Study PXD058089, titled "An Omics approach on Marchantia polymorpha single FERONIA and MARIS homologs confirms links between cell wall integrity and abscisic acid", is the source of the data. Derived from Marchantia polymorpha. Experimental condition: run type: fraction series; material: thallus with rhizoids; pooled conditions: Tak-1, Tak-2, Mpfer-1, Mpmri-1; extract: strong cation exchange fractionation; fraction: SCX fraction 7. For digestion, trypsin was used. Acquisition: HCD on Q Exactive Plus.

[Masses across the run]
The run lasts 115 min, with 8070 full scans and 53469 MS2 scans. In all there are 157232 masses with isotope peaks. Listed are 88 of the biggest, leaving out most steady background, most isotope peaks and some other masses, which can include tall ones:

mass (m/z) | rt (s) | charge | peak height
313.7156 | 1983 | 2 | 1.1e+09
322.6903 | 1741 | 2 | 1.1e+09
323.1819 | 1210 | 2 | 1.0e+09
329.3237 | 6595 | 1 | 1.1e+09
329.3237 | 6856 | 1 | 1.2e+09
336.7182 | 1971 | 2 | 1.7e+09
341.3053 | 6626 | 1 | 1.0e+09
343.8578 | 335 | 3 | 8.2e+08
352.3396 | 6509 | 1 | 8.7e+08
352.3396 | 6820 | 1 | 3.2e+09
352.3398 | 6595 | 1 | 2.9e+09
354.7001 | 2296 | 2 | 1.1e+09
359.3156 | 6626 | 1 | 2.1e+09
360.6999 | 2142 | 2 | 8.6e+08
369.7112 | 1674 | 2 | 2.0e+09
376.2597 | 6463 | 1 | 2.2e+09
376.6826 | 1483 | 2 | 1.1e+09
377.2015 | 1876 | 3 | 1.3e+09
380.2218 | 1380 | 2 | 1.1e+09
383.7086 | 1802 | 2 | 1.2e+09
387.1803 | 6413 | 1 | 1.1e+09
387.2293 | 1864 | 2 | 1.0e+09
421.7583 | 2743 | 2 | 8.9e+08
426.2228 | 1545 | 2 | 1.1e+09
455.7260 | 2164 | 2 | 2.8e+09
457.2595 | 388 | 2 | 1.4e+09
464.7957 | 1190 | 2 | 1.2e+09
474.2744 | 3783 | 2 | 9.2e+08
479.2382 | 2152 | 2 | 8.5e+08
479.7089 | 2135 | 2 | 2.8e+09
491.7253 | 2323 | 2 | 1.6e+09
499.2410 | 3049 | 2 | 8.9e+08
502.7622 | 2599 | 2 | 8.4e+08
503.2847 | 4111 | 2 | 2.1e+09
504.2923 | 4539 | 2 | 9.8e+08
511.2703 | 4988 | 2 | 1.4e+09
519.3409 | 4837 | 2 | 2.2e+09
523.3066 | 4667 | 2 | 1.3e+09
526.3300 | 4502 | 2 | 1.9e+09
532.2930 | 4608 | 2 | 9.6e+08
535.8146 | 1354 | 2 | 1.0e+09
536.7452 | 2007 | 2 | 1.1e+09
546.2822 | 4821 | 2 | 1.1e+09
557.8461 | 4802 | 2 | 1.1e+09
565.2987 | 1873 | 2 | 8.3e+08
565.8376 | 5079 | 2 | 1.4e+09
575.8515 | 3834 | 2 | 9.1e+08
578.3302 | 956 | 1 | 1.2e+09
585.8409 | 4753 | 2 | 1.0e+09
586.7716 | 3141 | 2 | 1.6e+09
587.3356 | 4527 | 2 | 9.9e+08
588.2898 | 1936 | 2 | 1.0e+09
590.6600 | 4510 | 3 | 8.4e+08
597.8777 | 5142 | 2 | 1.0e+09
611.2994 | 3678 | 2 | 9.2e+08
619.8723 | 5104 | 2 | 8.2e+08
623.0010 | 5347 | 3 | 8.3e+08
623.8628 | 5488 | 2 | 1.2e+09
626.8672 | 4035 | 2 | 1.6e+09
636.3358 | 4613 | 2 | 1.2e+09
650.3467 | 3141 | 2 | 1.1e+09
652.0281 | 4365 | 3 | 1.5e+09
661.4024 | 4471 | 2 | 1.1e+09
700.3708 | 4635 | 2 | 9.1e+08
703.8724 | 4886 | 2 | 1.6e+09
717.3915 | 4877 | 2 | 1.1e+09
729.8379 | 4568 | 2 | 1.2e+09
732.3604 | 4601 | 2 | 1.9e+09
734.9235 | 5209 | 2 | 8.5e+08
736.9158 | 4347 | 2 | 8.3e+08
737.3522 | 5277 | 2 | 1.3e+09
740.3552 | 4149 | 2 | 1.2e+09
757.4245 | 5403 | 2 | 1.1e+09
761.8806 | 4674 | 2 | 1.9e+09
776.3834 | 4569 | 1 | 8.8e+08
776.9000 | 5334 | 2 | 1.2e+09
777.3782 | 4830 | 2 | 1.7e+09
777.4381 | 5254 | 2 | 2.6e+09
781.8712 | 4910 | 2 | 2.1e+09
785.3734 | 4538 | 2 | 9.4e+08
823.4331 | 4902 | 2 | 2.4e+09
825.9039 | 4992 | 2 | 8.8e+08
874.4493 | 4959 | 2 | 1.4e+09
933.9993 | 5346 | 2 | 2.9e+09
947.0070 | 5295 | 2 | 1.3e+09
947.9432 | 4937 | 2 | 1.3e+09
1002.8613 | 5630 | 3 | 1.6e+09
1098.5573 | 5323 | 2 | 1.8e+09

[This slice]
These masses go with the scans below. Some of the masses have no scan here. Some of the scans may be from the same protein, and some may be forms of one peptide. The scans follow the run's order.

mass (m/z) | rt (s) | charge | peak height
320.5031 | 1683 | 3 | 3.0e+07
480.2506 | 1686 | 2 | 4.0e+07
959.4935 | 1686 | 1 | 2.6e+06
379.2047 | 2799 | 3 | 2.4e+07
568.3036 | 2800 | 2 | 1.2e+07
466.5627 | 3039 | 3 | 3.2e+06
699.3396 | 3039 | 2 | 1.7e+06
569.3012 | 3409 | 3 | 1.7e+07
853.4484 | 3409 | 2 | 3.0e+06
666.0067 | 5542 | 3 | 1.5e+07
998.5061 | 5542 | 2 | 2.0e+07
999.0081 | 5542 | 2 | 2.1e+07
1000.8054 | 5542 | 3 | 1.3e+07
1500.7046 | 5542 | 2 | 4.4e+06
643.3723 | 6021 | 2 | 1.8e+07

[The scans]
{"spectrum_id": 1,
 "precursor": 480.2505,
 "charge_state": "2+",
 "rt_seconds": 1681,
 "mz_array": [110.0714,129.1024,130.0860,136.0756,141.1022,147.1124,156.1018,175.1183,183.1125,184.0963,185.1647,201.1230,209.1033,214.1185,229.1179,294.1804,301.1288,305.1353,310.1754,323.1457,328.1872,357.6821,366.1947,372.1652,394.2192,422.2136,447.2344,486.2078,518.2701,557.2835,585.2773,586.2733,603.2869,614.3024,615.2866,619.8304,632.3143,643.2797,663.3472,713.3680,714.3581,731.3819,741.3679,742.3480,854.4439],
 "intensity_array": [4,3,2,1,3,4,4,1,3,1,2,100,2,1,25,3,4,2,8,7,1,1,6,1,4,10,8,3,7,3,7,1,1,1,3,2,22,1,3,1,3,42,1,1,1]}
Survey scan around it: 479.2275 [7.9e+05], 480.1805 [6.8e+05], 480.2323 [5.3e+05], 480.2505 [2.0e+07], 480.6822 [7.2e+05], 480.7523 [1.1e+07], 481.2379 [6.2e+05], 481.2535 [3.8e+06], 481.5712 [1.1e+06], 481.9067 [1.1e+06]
Likeliest peptide: DIVNAHYK
Confidence: very high, 99%
Fragment annotation: 110.0714 is imm(H), 129.1024 is y1-H2O, 130.0860 is y1-NH3, 136.0756 is imm(Y), 147.1124 is y1, 201.1230 is a2, 209.1033 is int(AH), 214.1185 is int(VN), 229.1179 is b2, 301.1288 is int(HY), 310.1754 is y2, 323.1457 is int(NAH), 328.1872 is b3, 357.6821 is y6-NH3(2+), 366.1947 is y6(2+), 372.1652 is int(AHY), 422.2136 is int(VNAH), 447.2344 is y3, 486.2078 is int(NAHY), 518.2701 is y4, 615.2866 is y5-NH3, 632.3143 is y5, 714.3581 is y6-NH3, 731.3819 is y6

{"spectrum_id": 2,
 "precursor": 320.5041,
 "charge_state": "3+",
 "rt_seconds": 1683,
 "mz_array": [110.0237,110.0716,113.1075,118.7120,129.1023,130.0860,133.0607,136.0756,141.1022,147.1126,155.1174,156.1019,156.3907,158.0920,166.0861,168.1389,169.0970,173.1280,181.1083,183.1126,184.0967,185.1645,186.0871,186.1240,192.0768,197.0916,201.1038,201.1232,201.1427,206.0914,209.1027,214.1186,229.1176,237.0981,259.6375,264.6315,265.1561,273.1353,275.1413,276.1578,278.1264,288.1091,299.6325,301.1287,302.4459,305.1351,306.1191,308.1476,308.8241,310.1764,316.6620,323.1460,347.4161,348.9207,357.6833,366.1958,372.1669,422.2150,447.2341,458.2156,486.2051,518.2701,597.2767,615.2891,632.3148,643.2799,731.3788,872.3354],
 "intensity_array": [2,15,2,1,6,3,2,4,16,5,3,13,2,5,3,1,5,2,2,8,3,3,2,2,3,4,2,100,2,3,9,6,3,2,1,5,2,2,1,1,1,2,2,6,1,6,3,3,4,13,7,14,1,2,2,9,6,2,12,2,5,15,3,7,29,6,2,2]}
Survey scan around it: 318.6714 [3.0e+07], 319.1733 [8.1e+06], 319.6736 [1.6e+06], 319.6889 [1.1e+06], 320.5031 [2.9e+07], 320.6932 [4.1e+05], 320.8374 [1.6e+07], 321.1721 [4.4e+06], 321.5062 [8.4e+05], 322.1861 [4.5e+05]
Same neutral mass as scan 1, at another charge and at about the same time. The peaks in common include that scan's b2, y1, y2, y3, y4, y5, y6 and y6(2+).
Likeliest peptide: DIVNAHYK
Confidence: very high, 99%
Fragment annotation: 110.0716 is imm(H), 129.1023 is y1-H2O, 130.0860 is y1-NH3, 136.0756 is imm(Y), 147.1126 is y1, 158.0920 is int(NA-CO), 181.1083 is int(AH-CO), 186.0871 is int(NA), 186.1240 is int(VN-CO), 201.1232 is a2, 209.1027 is int(AH), 214.1186 is int(VN), 229.1176 is b2, 259.6375 is y4(2+), 273.1353 is int(HY-CO), 301.1287 is int(HY), 308.1476 is y5-NH3(2+), 310.1764 is y2, 316.6620 is y5(2+), 323.1460 is int(NAH), 357.6833 is y6-NH3(2+), 366.1958 is y6(2+), 372.1669 is int(AHY), 422.2150 is int(VNAH), 447.2341 is y3, 486.2051 is int(NAHY), 518.2701 is y4, 615.2891 is y5-NH3, 632.3148 is y5, 731.3788 is y6

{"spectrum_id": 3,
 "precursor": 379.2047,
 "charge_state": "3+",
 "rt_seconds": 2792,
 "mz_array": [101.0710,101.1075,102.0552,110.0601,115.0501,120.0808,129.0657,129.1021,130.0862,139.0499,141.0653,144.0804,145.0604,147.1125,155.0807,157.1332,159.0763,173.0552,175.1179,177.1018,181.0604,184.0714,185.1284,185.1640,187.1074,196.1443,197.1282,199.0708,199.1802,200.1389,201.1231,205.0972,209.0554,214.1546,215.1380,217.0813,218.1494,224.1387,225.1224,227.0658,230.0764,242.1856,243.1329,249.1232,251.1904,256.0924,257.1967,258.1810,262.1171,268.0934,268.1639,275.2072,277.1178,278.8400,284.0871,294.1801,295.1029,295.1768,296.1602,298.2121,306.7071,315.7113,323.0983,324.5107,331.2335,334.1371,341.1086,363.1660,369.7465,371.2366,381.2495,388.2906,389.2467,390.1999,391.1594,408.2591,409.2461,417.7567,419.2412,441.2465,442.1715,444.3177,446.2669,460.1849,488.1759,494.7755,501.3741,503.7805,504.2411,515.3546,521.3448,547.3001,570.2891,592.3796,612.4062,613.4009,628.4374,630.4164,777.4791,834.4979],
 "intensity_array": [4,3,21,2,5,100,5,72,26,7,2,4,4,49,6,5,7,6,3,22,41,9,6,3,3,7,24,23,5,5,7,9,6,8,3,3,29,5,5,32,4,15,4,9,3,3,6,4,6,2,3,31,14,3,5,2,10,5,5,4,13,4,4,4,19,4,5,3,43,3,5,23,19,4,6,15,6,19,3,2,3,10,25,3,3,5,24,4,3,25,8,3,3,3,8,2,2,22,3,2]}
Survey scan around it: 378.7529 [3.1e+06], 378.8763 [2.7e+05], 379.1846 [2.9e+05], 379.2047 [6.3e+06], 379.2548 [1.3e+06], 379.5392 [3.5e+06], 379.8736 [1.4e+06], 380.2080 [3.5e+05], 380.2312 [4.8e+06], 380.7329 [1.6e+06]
Likeliest peptide: EDGGFEIIKK
Confidence: very high, 99%
Fragment annotation: 101.1075 is imm(K), 102.0552 is a1, 115.0501 is int(GG), 120.0808 is imm(F), 129.1021 is y1-H2O, 130.0862 is y1-NH3, 145.0604 is int(DG-CO), 147.1125 is y1, 173.0552 is int(DG), 177.1018 is int(GF-CO), 205.0972 is int(GF), 215.1380 is int(EI-CO), 217.0813 is a2, 225.1224 is int(EI-H2O), 227.0658 is b2-H2O, 230.0764 is int(DGG), 242.1856 is int(IK), 243.1329 is int(EI), 249.1232 is int(FE-CO), 251.1904 is y4(2+), 257.1967 is y2-H2O, 258.1810 is y2-NH3, 262.1171 is int(GGF), 275.2072 is y2, 277.1178 is int(FE), 278.8400 is y7(3+), 284.0871 is b3-H2O, 306.7071 is y5-H2O(2+), 315.7113 is y5(2+), 334.1371 is int(GFE), 341.1086 is b4-H2O, 388.2906 is y3, 389.2467 is y6(2+), 390.1999 is int(FEI), 391.1594 is int(GGFE), 409.2461 is y7-NH3(2+), 417.7567 is y7(2+), 446.2669 is y8(2+), 488.1759 is b5-H2O, 494.7755 is y9-H2O(2+), 501.3741 is y4, 503.7805 is y9(2+), 612.4062 is y5-H2O, 630.4164 is y5, 777.4791 is y6, 834.4979 is y7

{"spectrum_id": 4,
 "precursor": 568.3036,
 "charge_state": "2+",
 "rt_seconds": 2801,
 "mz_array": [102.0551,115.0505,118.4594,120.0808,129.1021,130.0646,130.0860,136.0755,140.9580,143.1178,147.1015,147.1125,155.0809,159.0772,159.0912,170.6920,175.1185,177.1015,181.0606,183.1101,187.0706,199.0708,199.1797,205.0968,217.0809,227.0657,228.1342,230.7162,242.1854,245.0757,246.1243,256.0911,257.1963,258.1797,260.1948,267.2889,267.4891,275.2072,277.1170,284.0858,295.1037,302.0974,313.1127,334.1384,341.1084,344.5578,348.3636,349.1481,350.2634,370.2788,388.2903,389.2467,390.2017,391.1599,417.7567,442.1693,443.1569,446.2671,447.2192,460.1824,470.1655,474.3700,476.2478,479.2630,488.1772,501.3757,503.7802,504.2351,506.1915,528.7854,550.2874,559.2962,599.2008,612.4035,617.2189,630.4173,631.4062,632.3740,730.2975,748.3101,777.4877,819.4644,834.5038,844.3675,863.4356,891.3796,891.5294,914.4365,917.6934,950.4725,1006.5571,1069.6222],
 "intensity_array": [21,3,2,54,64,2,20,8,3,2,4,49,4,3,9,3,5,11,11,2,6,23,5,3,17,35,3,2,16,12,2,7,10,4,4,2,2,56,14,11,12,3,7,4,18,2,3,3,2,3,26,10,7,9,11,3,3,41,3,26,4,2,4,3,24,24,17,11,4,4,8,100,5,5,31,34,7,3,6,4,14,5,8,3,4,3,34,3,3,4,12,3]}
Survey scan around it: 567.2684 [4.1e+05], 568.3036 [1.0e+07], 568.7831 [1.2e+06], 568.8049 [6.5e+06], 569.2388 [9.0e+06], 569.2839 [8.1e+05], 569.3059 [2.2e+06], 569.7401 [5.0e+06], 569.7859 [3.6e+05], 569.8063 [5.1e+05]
Same neutral mass as scan 3, in a different charge state and at about the same time. Recurring here: scan 3's y4, y5, y6, y6(2+), y7, y7(2+), y8(2+) and y9(2+).
Likeliest peptide: EDGGFEIIKK
Confidence: very high, 99%
Fragment annotation: 102.0551 is a1, 115.0505 is int(GG), 120.0808 is imm(F), 129.1021 is y1-H2O, 130.0860 is y1-NH3, 147.1125 is y1, 177.1015 is int(GF-CO), 205.0968 is int(GF), 217.0809 is a2, 227.0657 is b2-H2O, 242.1854 is int(IK), 245.0757 is b2, 257.1963 is y2-H2O, 258.1797 is y2-NH3, 275.2072 is y2, 277.1170 is int(FE), 284.0858 is b3-H2O, 302.0974 is b3, 334.1384 is int(GFE), 341.1084 is b4-H2O, 370.2788 is y3-H2O, 388.2903 is y3, 389.2467 is y6(2+), 390.2017 is int(FEI), 391.1599 is int(GGFE), 417.7567 is y7(2+), 446.2671 is y8(2+), 447.2192 is int(GFEI), 488.1772 is b5-H2O, 501.3757 is y4, 503.7802 is y9(2+), 506.1915 is b5, 559.2962 is p-H2O(2+), 612.4035 is y5-H2O, 617.2189 is b6-H2O, 630.4173 is y5, 730.2975 is b7-H2O, 748.3101 is b7, 777.4877 is y6, 834.5038 is y7, 891.5294 is y8, 1006.5571 is y9

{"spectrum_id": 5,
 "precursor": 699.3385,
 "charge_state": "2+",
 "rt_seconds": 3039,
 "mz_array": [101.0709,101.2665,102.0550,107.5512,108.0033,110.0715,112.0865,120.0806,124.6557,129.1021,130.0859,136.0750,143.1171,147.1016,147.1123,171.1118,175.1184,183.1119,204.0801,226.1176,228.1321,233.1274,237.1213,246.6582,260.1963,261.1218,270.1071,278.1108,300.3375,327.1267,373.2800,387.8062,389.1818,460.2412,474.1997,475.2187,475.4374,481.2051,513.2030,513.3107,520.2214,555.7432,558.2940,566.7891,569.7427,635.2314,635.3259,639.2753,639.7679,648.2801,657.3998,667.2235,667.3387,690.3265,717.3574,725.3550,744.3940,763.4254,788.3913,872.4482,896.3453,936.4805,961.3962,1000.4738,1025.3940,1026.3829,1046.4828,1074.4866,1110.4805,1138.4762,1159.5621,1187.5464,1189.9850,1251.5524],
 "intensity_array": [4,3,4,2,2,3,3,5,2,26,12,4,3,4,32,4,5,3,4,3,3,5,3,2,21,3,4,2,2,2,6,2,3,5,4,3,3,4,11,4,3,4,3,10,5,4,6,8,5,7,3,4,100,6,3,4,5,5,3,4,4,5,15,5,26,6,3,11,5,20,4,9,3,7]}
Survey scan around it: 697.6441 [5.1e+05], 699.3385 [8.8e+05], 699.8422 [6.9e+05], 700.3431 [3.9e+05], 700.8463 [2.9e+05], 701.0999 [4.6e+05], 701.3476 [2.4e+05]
Likeliest peptide: SM(+15.99)REDGGFEIIK
Confidence: very high, 99%
Fragment annotation: 102.0550 is imm(E), 112.0865 is imm(R-NH3), 120.0806 is imm(F), 129.1021 is y1-H2O, 130.0859 is y1-NH3, 147.1123 is y1, 260.1963 is y2, 373.2800 is y3, 513.2030 is b9(2+), 520.2214 is b4, 569.7427 is b10(2+), 667.3387 is p-CH4SO(2+), 690.3265 is p-H2O(2+), 763.4254 is y7, 896.3453 is b8, 961.3962 is b9-CH4SO, 1025.3940 is b9, 1074.4866 is b10-CH4SO, 1110.4805 is a10, 1138.4762 is b10, 1251.5524 is b11

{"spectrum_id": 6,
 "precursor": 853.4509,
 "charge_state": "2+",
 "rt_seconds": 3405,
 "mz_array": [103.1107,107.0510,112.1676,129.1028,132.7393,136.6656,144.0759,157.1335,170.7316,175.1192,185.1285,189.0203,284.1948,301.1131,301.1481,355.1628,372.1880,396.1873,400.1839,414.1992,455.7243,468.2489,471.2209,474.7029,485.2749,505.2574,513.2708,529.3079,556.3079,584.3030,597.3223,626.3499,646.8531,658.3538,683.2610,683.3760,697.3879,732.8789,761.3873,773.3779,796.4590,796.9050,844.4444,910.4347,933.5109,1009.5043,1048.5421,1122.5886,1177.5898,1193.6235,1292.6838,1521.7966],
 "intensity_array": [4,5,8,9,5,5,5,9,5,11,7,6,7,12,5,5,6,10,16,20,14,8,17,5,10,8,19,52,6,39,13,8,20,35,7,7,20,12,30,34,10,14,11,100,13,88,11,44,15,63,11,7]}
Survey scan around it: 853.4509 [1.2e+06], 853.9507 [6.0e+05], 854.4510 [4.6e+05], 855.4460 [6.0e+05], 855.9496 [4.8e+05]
Likeliest peptide: LAGGDVAIVHDEPGVTR
Confidence: very high, 99%
Fragment annotation: 157.1335 is a2, 175.1192 is y1, 185.1285 is b2, 284.1948 is int(VAI), 301.1131 is int(AGGD), 396.1873 is b5-H2O, 414.1992 is b5, 455.7243 is y8(2+), 485.2749 is a6, 505.2574 is y9(2+), 513.2708 is b6, 529.3079 is y5, 556.3079 is a7, 584.3030 is b7, 597.3223 is y11(2+), 646.8531 is y12(2+), 658.3538 is y6, 697.3879 is b8, 732.8789 is y14(2+), 761.3873 is y15(2+), 773.3779 is y7, 796.4590 is b9, 796.9050 is y16(2+), 844.4444 is p-H2O(2+), 910.4347 is y8, 933.5109 is b10, 1009.5043 is y9, 1048.5421 is b11, 1122.5886 is y10, 1177.5898 is b12, 1193.6235 is y11, 1292.6838 is y12

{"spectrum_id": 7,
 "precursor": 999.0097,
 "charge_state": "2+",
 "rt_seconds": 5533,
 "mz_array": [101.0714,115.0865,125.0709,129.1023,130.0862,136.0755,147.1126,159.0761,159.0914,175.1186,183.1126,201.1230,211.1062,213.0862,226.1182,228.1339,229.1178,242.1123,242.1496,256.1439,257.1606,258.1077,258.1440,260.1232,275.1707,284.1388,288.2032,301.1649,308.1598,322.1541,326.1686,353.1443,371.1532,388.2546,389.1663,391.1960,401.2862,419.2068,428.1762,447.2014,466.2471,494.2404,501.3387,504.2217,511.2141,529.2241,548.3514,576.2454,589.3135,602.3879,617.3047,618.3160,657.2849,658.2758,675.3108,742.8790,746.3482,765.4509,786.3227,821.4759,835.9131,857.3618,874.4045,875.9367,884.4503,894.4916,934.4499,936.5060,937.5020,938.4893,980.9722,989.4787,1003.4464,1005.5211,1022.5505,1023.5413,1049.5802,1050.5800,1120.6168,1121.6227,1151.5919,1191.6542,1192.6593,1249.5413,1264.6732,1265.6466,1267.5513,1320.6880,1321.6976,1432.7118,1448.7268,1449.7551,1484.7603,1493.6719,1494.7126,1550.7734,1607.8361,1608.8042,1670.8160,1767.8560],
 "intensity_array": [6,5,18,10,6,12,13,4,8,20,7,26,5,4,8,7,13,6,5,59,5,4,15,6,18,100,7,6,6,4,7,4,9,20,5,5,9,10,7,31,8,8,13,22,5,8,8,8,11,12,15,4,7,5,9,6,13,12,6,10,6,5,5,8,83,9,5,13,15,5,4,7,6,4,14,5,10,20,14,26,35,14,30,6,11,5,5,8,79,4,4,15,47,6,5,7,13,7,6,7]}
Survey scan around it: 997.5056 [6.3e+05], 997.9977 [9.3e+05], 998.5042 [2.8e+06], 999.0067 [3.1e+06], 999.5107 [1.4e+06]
Likeliest peptide: EVPWYGIEQEYTLLQK at M+1
Confidence: very high, 99%
Fragment annotation: 101.0714 is imm(Q), 129.1023 is y1-H2O, 130.0862 is y1-NH3, 136.0755 is imm(Y), 147.1126 is y1, 159.0914 is imm(W), 201.1230 is a2, 211.1062 is b2-H2O, 229.1178 is b2, 257.1606 is y2-H2O, 258.1440 is y2-NH3, 275.1707 is y2, 308.1598 is b3-H2O, 326.1686 is b3, 388.2546 is y3, 447.2014 is int(PWY), 494.2404 is b4-H2O, 501.3387 is y4, 504.2217 is int(PWYG), 602.3879 is y5, 617.3047 is int(PWYGI), 675.3108 is b5, 742.8790 is y12(2+), 746.3482 is int(PWYGIE), 765.4509 is y6, 875.9367 is y14-NH3(2+), 884.4503 is y14(2+), 894.4916 is y7, 1005.5211 is y8-NH3, 1022.5505 is y8, 1151.5919 is y9, 1264.6732 is y10, 1321.6976 is y11, 1484.7603 is y12

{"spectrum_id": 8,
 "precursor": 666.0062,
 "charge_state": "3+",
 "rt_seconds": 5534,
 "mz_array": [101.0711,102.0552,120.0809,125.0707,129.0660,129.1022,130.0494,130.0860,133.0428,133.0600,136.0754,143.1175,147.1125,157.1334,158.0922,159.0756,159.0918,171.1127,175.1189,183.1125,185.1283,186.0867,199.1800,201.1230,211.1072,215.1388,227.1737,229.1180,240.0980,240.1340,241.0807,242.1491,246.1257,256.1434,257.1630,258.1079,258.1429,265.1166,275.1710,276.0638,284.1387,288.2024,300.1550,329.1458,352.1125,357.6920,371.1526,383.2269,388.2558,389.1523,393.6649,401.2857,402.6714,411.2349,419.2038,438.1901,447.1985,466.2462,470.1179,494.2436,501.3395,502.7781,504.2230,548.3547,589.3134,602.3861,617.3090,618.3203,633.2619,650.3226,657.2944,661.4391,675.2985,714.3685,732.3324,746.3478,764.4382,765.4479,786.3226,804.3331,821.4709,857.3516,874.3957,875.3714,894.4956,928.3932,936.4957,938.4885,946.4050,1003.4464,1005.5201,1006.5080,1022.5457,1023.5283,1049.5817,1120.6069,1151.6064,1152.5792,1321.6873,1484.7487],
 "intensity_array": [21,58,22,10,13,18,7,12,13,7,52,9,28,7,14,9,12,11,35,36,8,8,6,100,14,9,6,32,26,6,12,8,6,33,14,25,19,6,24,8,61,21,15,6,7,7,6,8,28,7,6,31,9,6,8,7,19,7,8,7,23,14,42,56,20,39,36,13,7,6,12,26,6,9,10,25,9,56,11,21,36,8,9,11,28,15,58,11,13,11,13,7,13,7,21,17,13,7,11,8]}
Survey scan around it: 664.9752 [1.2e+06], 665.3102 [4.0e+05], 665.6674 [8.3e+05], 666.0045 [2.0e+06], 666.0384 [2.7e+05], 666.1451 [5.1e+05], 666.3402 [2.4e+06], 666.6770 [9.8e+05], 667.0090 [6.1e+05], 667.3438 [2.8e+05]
Likeliest peptide: EVPWYGIEQEYTLLQK
Confidence: very high, 99%
Fragment annotation: 101.0711 is imm(Q), 102.0552 is a1, 129.1022 is y1-H2O, 130.0860 is y1-NH3, 136.0754 is imm(Y), 147.1125 is y1, 159.0918 is imm(W), 201.1230 is a2, 211.1072 is b2-H2O, 229.1180 is b2, 258.1429 is y2-NH3, 275.1710 is y2, 300.1550 is int(GIE), 383.2269 is y6(2+), 388.2558 is y3, 447.1985 is int(PWY), 494.2436 is b4-H2O, 501.3395 is y4, 502.7781 is y8-H2O(2+), 504.2230 is int(PWYG), 602.3861 is y5, 617.3090 is int(PWYGI), 657.2944 is b5-H2O, 732.3324 is b6, 746.3478 is int(PWYGIE), 765.4479 is y6, 894.4956 is y7, 1005.5201 is y8-NH3, 1022.5457 is y8, 1151.6064 is y9, 1321.6873 is y11, 1484.7487 is y12

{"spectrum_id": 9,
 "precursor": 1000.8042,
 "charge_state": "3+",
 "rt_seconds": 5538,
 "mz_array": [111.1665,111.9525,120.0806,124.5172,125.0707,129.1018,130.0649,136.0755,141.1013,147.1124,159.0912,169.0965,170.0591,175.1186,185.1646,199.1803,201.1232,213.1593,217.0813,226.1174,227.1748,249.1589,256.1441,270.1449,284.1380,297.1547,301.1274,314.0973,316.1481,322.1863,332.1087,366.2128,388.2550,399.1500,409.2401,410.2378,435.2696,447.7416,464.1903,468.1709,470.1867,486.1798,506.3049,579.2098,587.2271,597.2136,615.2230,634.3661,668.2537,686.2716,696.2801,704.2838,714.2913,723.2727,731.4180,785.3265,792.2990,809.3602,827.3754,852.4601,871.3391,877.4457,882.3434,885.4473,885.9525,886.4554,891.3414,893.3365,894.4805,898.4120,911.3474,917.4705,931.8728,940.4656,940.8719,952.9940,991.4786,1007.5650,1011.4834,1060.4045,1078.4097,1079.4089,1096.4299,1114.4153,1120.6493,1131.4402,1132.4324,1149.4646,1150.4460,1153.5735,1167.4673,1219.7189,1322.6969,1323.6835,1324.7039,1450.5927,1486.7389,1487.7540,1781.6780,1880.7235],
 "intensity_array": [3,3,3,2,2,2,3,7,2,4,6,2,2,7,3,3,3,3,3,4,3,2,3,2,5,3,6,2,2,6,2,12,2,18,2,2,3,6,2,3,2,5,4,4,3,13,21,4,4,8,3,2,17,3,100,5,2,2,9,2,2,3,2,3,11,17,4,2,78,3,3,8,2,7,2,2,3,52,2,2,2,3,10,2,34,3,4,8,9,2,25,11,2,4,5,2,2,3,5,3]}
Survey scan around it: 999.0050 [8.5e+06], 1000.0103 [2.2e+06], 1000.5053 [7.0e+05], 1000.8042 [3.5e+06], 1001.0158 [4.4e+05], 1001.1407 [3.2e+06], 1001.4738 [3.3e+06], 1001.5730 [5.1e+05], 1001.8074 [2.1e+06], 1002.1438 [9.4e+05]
Likeliest peptide: WNYDGSSTGQAPGEDSEVILYPQAIFR
Confidence: very high, 99%
Fragment annotation: 120.0806 is imm(F), 136.0755 is imm(Y), 141.1013 is int(AP-CO), 159.0912 is imm(W), 169.0965 is int(AP), 175.1186 is y1, 185.1646 is int(VI-CO), 199.1803 is int(IL-CO), 213.1593 is int(VI), 217.0813 is int(SE), 226.1174 is int(PQ), 227.1748 is int(IL), 297.1547 is int(QAP), 301.1274 is b2, 314.0973 is int(EDS-H2O), 316.1481 is int(SEV), 322.1863 is y2, 332.1087 is int(EDS), 366.2128 is y6(2+), 399.1500 is int(PGED), 410.2378 is int(PQAI), 435.2696 is y3, 447.7416 is y7(2+), 464.1903 is b3, 486.1798 is int(PGEDS), 506.3049 is y4, 615.2230 is int(PGEDSE), 634.3661 is y5, 723.2727 is b6, 731.4180 is y6, 792.2990 is b7-H2O, 877.4457 is y7-NH3, 893.3365 is b8-H2O, 894.4805 is y7, 911.3474 is b8, 917.4705 is y16(2+), 952.9940 is y17(2+), 1007.5650 is y8, 1078.4097 is b10-H2O, 1079.4089 is b10-NH3, 1096.4299 is b10, 1120.6493 is y9, 1149.4646 is b11-H2O, 1150.4460 is b11-NH3, 1167.4673 is b11, 1219.7189 is y10, 1450.5927 is b14, 1781.6780 is b17

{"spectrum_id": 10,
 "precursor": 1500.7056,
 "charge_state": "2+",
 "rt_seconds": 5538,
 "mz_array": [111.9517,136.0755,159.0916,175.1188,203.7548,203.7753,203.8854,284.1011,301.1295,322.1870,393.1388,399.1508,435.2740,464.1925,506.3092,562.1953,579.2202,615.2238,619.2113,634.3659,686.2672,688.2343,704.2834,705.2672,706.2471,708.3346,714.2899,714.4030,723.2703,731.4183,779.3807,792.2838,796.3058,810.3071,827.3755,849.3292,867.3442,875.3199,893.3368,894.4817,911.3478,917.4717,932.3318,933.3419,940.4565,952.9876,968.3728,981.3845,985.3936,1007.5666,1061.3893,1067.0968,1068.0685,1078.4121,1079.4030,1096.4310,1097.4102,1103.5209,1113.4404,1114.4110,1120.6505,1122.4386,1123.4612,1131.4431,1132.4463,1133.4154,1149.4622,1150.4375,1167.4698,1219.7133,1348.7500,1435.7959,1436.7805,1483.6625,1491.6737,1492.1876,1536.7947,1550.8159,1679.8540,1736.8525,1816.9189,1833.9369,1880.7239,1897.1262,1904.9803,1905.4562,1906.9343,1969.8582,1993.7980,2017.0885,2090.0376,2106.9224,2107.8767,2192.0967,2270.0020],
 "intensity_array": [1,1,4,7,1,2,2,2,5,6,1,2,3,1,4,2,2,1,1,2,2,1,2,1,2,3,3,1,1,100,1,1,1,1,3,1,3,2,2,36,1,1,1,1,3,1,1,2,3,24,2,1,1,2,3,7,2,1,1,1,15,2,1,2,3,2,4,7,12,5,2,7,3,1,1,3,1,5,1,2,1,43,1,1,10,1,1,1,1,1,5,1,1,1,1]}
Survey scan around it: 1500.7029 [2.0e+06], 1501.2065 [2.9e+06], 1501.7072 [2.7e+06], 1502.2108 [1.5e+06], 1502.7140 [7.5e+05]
The same neutral mass as scan 9, at another charge and at about the same time. Recurring here: scan 9's y5, y6, y7, y8, y9, y10, y16(2+) and y17(2+).
Likeliest peptide: WNYDGSSTGQAPGEDSEVILYPQAIFR
Confidence: very high, 99%
Fragment annotation: 136.0755 is imm(Y), 159.0916 is imm(W), 175.1188 is y1, 284.1011 is b2-NH3, 301.1295 is b2, 322.1870 is y2, 393.1388 is int(NYD), 399.1508 is int(PGED), 435.2740 is y3, 464.1925 is b3, 506.3092 is y4, 562.1953 is b4-NH3, 579.2202 is b4, 615.2238 is int(PGEDSE), 619.2113 is b5-NH3, 634.3659 is y5, 705.2672 is b6-H2O, 706.2471 is b6-NH3, 723.2703 is b6, 731.4183 is y6, 792.2838 is b7-H2O, 810.3071 is b7, 893.3368 is b8-H2O, 894.4817 is y7, 911.3478 is b8, 917.4717 is y16(2+), 952.9876 is y17(2+), 968.3728 is b9, 1007.5666 is y8, 1078.4121 is b10-H2O, 1079.4030 is b10-NH3, 1096.4310 is b10, 1120.6505 is y9, 1149.4622 is b11-H2O, 1150.4375 is b11-NH3, 1167.4698 is b11, 1219.7133 is y10, 1348.7500 is y11, 1435.7959 is y12, 1492.1876 is p-NH3(2+), 1550.8159 is y13, 1679.8540 is y14, 1816.9189 is y16-NH3, 1833.9369 is y16, 1904.9803 is y17, 2090.0376 is y19, 2106.9224 is b20, 2270.0020 is b21

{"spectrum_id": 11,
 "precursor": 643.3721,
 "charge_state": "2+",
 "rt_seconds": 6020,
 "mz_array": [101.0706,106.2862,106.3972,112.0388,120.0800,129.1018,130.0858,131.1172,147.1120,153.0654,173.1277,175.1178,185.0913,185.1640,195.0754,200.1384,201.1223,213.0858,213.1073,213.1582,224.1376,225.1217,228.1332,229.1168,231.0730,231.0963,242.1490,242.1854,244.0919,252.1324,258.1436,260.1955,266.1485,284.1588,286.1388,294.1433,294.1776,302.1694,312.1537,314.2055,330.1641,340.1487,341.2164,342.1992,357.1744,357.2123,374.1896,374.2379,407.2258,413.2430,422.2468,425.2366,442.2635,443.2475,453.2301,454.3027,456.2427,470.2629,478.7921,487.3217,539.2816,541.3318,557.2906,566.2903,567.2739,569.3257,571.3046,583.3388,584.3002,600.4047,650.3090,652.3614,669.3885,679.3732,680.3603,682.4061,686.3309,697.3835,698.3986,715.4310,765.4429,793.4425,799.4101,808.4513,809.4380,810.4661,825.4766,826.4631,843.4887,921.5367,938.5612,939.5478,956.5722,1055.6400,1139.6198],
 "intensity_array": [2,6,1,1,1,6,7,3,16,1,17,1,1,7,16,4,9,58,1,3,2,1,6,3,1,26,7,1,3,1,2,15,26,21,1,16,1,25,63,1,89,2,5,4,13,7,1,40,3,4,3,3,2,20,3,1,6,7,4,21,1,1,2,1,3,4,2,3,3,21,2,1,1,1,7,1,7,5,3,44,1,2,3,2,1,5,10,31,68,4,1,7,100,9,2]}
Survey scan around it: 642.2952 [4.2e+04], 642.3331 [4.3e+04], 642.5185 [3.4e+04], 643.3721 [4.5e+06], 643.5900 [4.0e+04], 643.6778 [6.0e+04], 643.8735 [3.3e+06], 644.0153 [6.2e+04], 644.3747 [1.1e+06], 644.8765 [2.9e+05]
Likeliest peptide: (+42.01)-STVLQDLLNLK
Confidence: very high, 99%
Fragment annotation: 101.0706 is imm(Q), 129.1018 is y1-H2O, 130.0858 is y1-NH3, 147.1120 is y1, 173.1277 is int(TV-CO), 185.1640 is int(VL-CO), 200.1384 is int(LN-CO), 201.1223 is int(TV), 213.0858 is b2-H2O, 213.1582 is int(VL), 228.1332 is int(LN), 229.1168 is int(DL), 231.0963 is b2, 242.1490 is int(LQ), 242.1854 is y2-H2O, 244.0919 is int(QD), 260.1955 is y2, 302.1694 is a3, 312.1537 is b3-H2O, 314.2055 is int(TVL), 330.1641 is b3, 341.2164 is int(VLQ), 342.1992 is int(DLL), 357.1744 is int(LQD), 357.2123 is y3-NH3, 374.2379 is y3, 413.2430 is y7-H2O(2+), 422.2468 is y7(2+), 425.2366 is b4-H2O, 442.2635 is int(TVLQ), 443.2475 is b4, 454.3027 is int(LLNL), 456.2427 is int(VLQD), 478.7921 is y8(2+), 487.3217 is y4, 571.3046 is b5, 600.4047 is y5, 686.3309 is b6, 698.3986 is y6-NH3, 715.4310 is y6, 799.4101 is b7, 825.4766 is y7-H2O, 826.4631 is y7-NH3, 843.4887 is y7, 938.5612 is y8-H2O, 939.5478 is y8-NH3, 956.5722 is y8, 1055.6400 is y9, 1139.6198 is b10

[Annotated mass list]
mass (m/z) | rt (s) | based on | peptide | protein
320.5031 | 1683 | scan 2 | DIVNAHYK | Glutamine synthetase (A0A176VVX0)
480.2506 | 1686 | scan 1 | DIVNAHYK | Glutamine synthetase (A0A176VVX0)
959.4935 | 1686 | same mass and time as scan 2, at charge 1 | DIVNAHYK | Glutamine synthetase (A0A176VVX0)
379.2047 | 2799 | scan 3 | EDGGFEIIKK | Glutamine synthetase (A0A176VVX0)
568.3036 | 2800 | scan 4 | EDGGFEIIKK | Glutamine synthetase (A0A176VVX0)
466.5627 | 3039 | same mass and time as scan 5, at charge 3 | SM(+15.99)REDGGFEIIK | Glutamine synthetase (A0A176VVX0)
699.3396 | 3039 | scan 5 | SM(+15.99)REDGGFEIIK | Glutamine synthetase (A0A176VVX0)
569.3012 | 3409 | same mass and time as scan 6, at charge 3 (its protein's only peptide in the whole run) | LAGGDVAIVHDEPGVTR | GTPase Der (A0A176WHE9) (rests on one peptide)
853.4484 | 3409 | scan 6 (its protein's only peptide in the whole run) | LAGGDVAIVHDEPGVTR | GTPase Der (A0A176WHE9) (rests on one peptide)
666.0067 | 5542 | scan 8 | EVPWYGIEQEYTLLQK | Glutamine synthetase (A0A176VVX0)
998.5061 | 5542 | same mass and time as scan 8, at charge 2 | EVPWYGIEQEYTLLQK | Glutamine synthetase (A0A176VVX0)
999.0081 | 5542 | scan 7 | EVPWYGIEQEYTLLQK at M+1 | Glutamine synthetase (A0A176VVX0)
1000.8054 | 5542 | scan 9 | WNYDGSSTGQAPGEDSEVILYPQAIFR | Glutamine synthetase (A0A176VVX0)
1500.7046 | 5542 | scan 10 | WNYDGSSTGQAPGEDSEVILYPQAIFR | Glutamine synthetase (A0A176VVX0)
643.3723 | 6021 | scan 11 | (+42.01)-STVLQDLLNLK | Glutamine synthetase (A0A176VVX0)

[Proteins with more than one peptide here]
- Scans 1, 2, 3, 4, 5, 7, 8, 9, 10 and 11: 6 peptides of Glutamine synthetase (AXG93_1052s1080, A0A176VVX0). These scans cover residues 2-12, 54-80, 123-138, 171-178 and 257-269 of its 374 residues.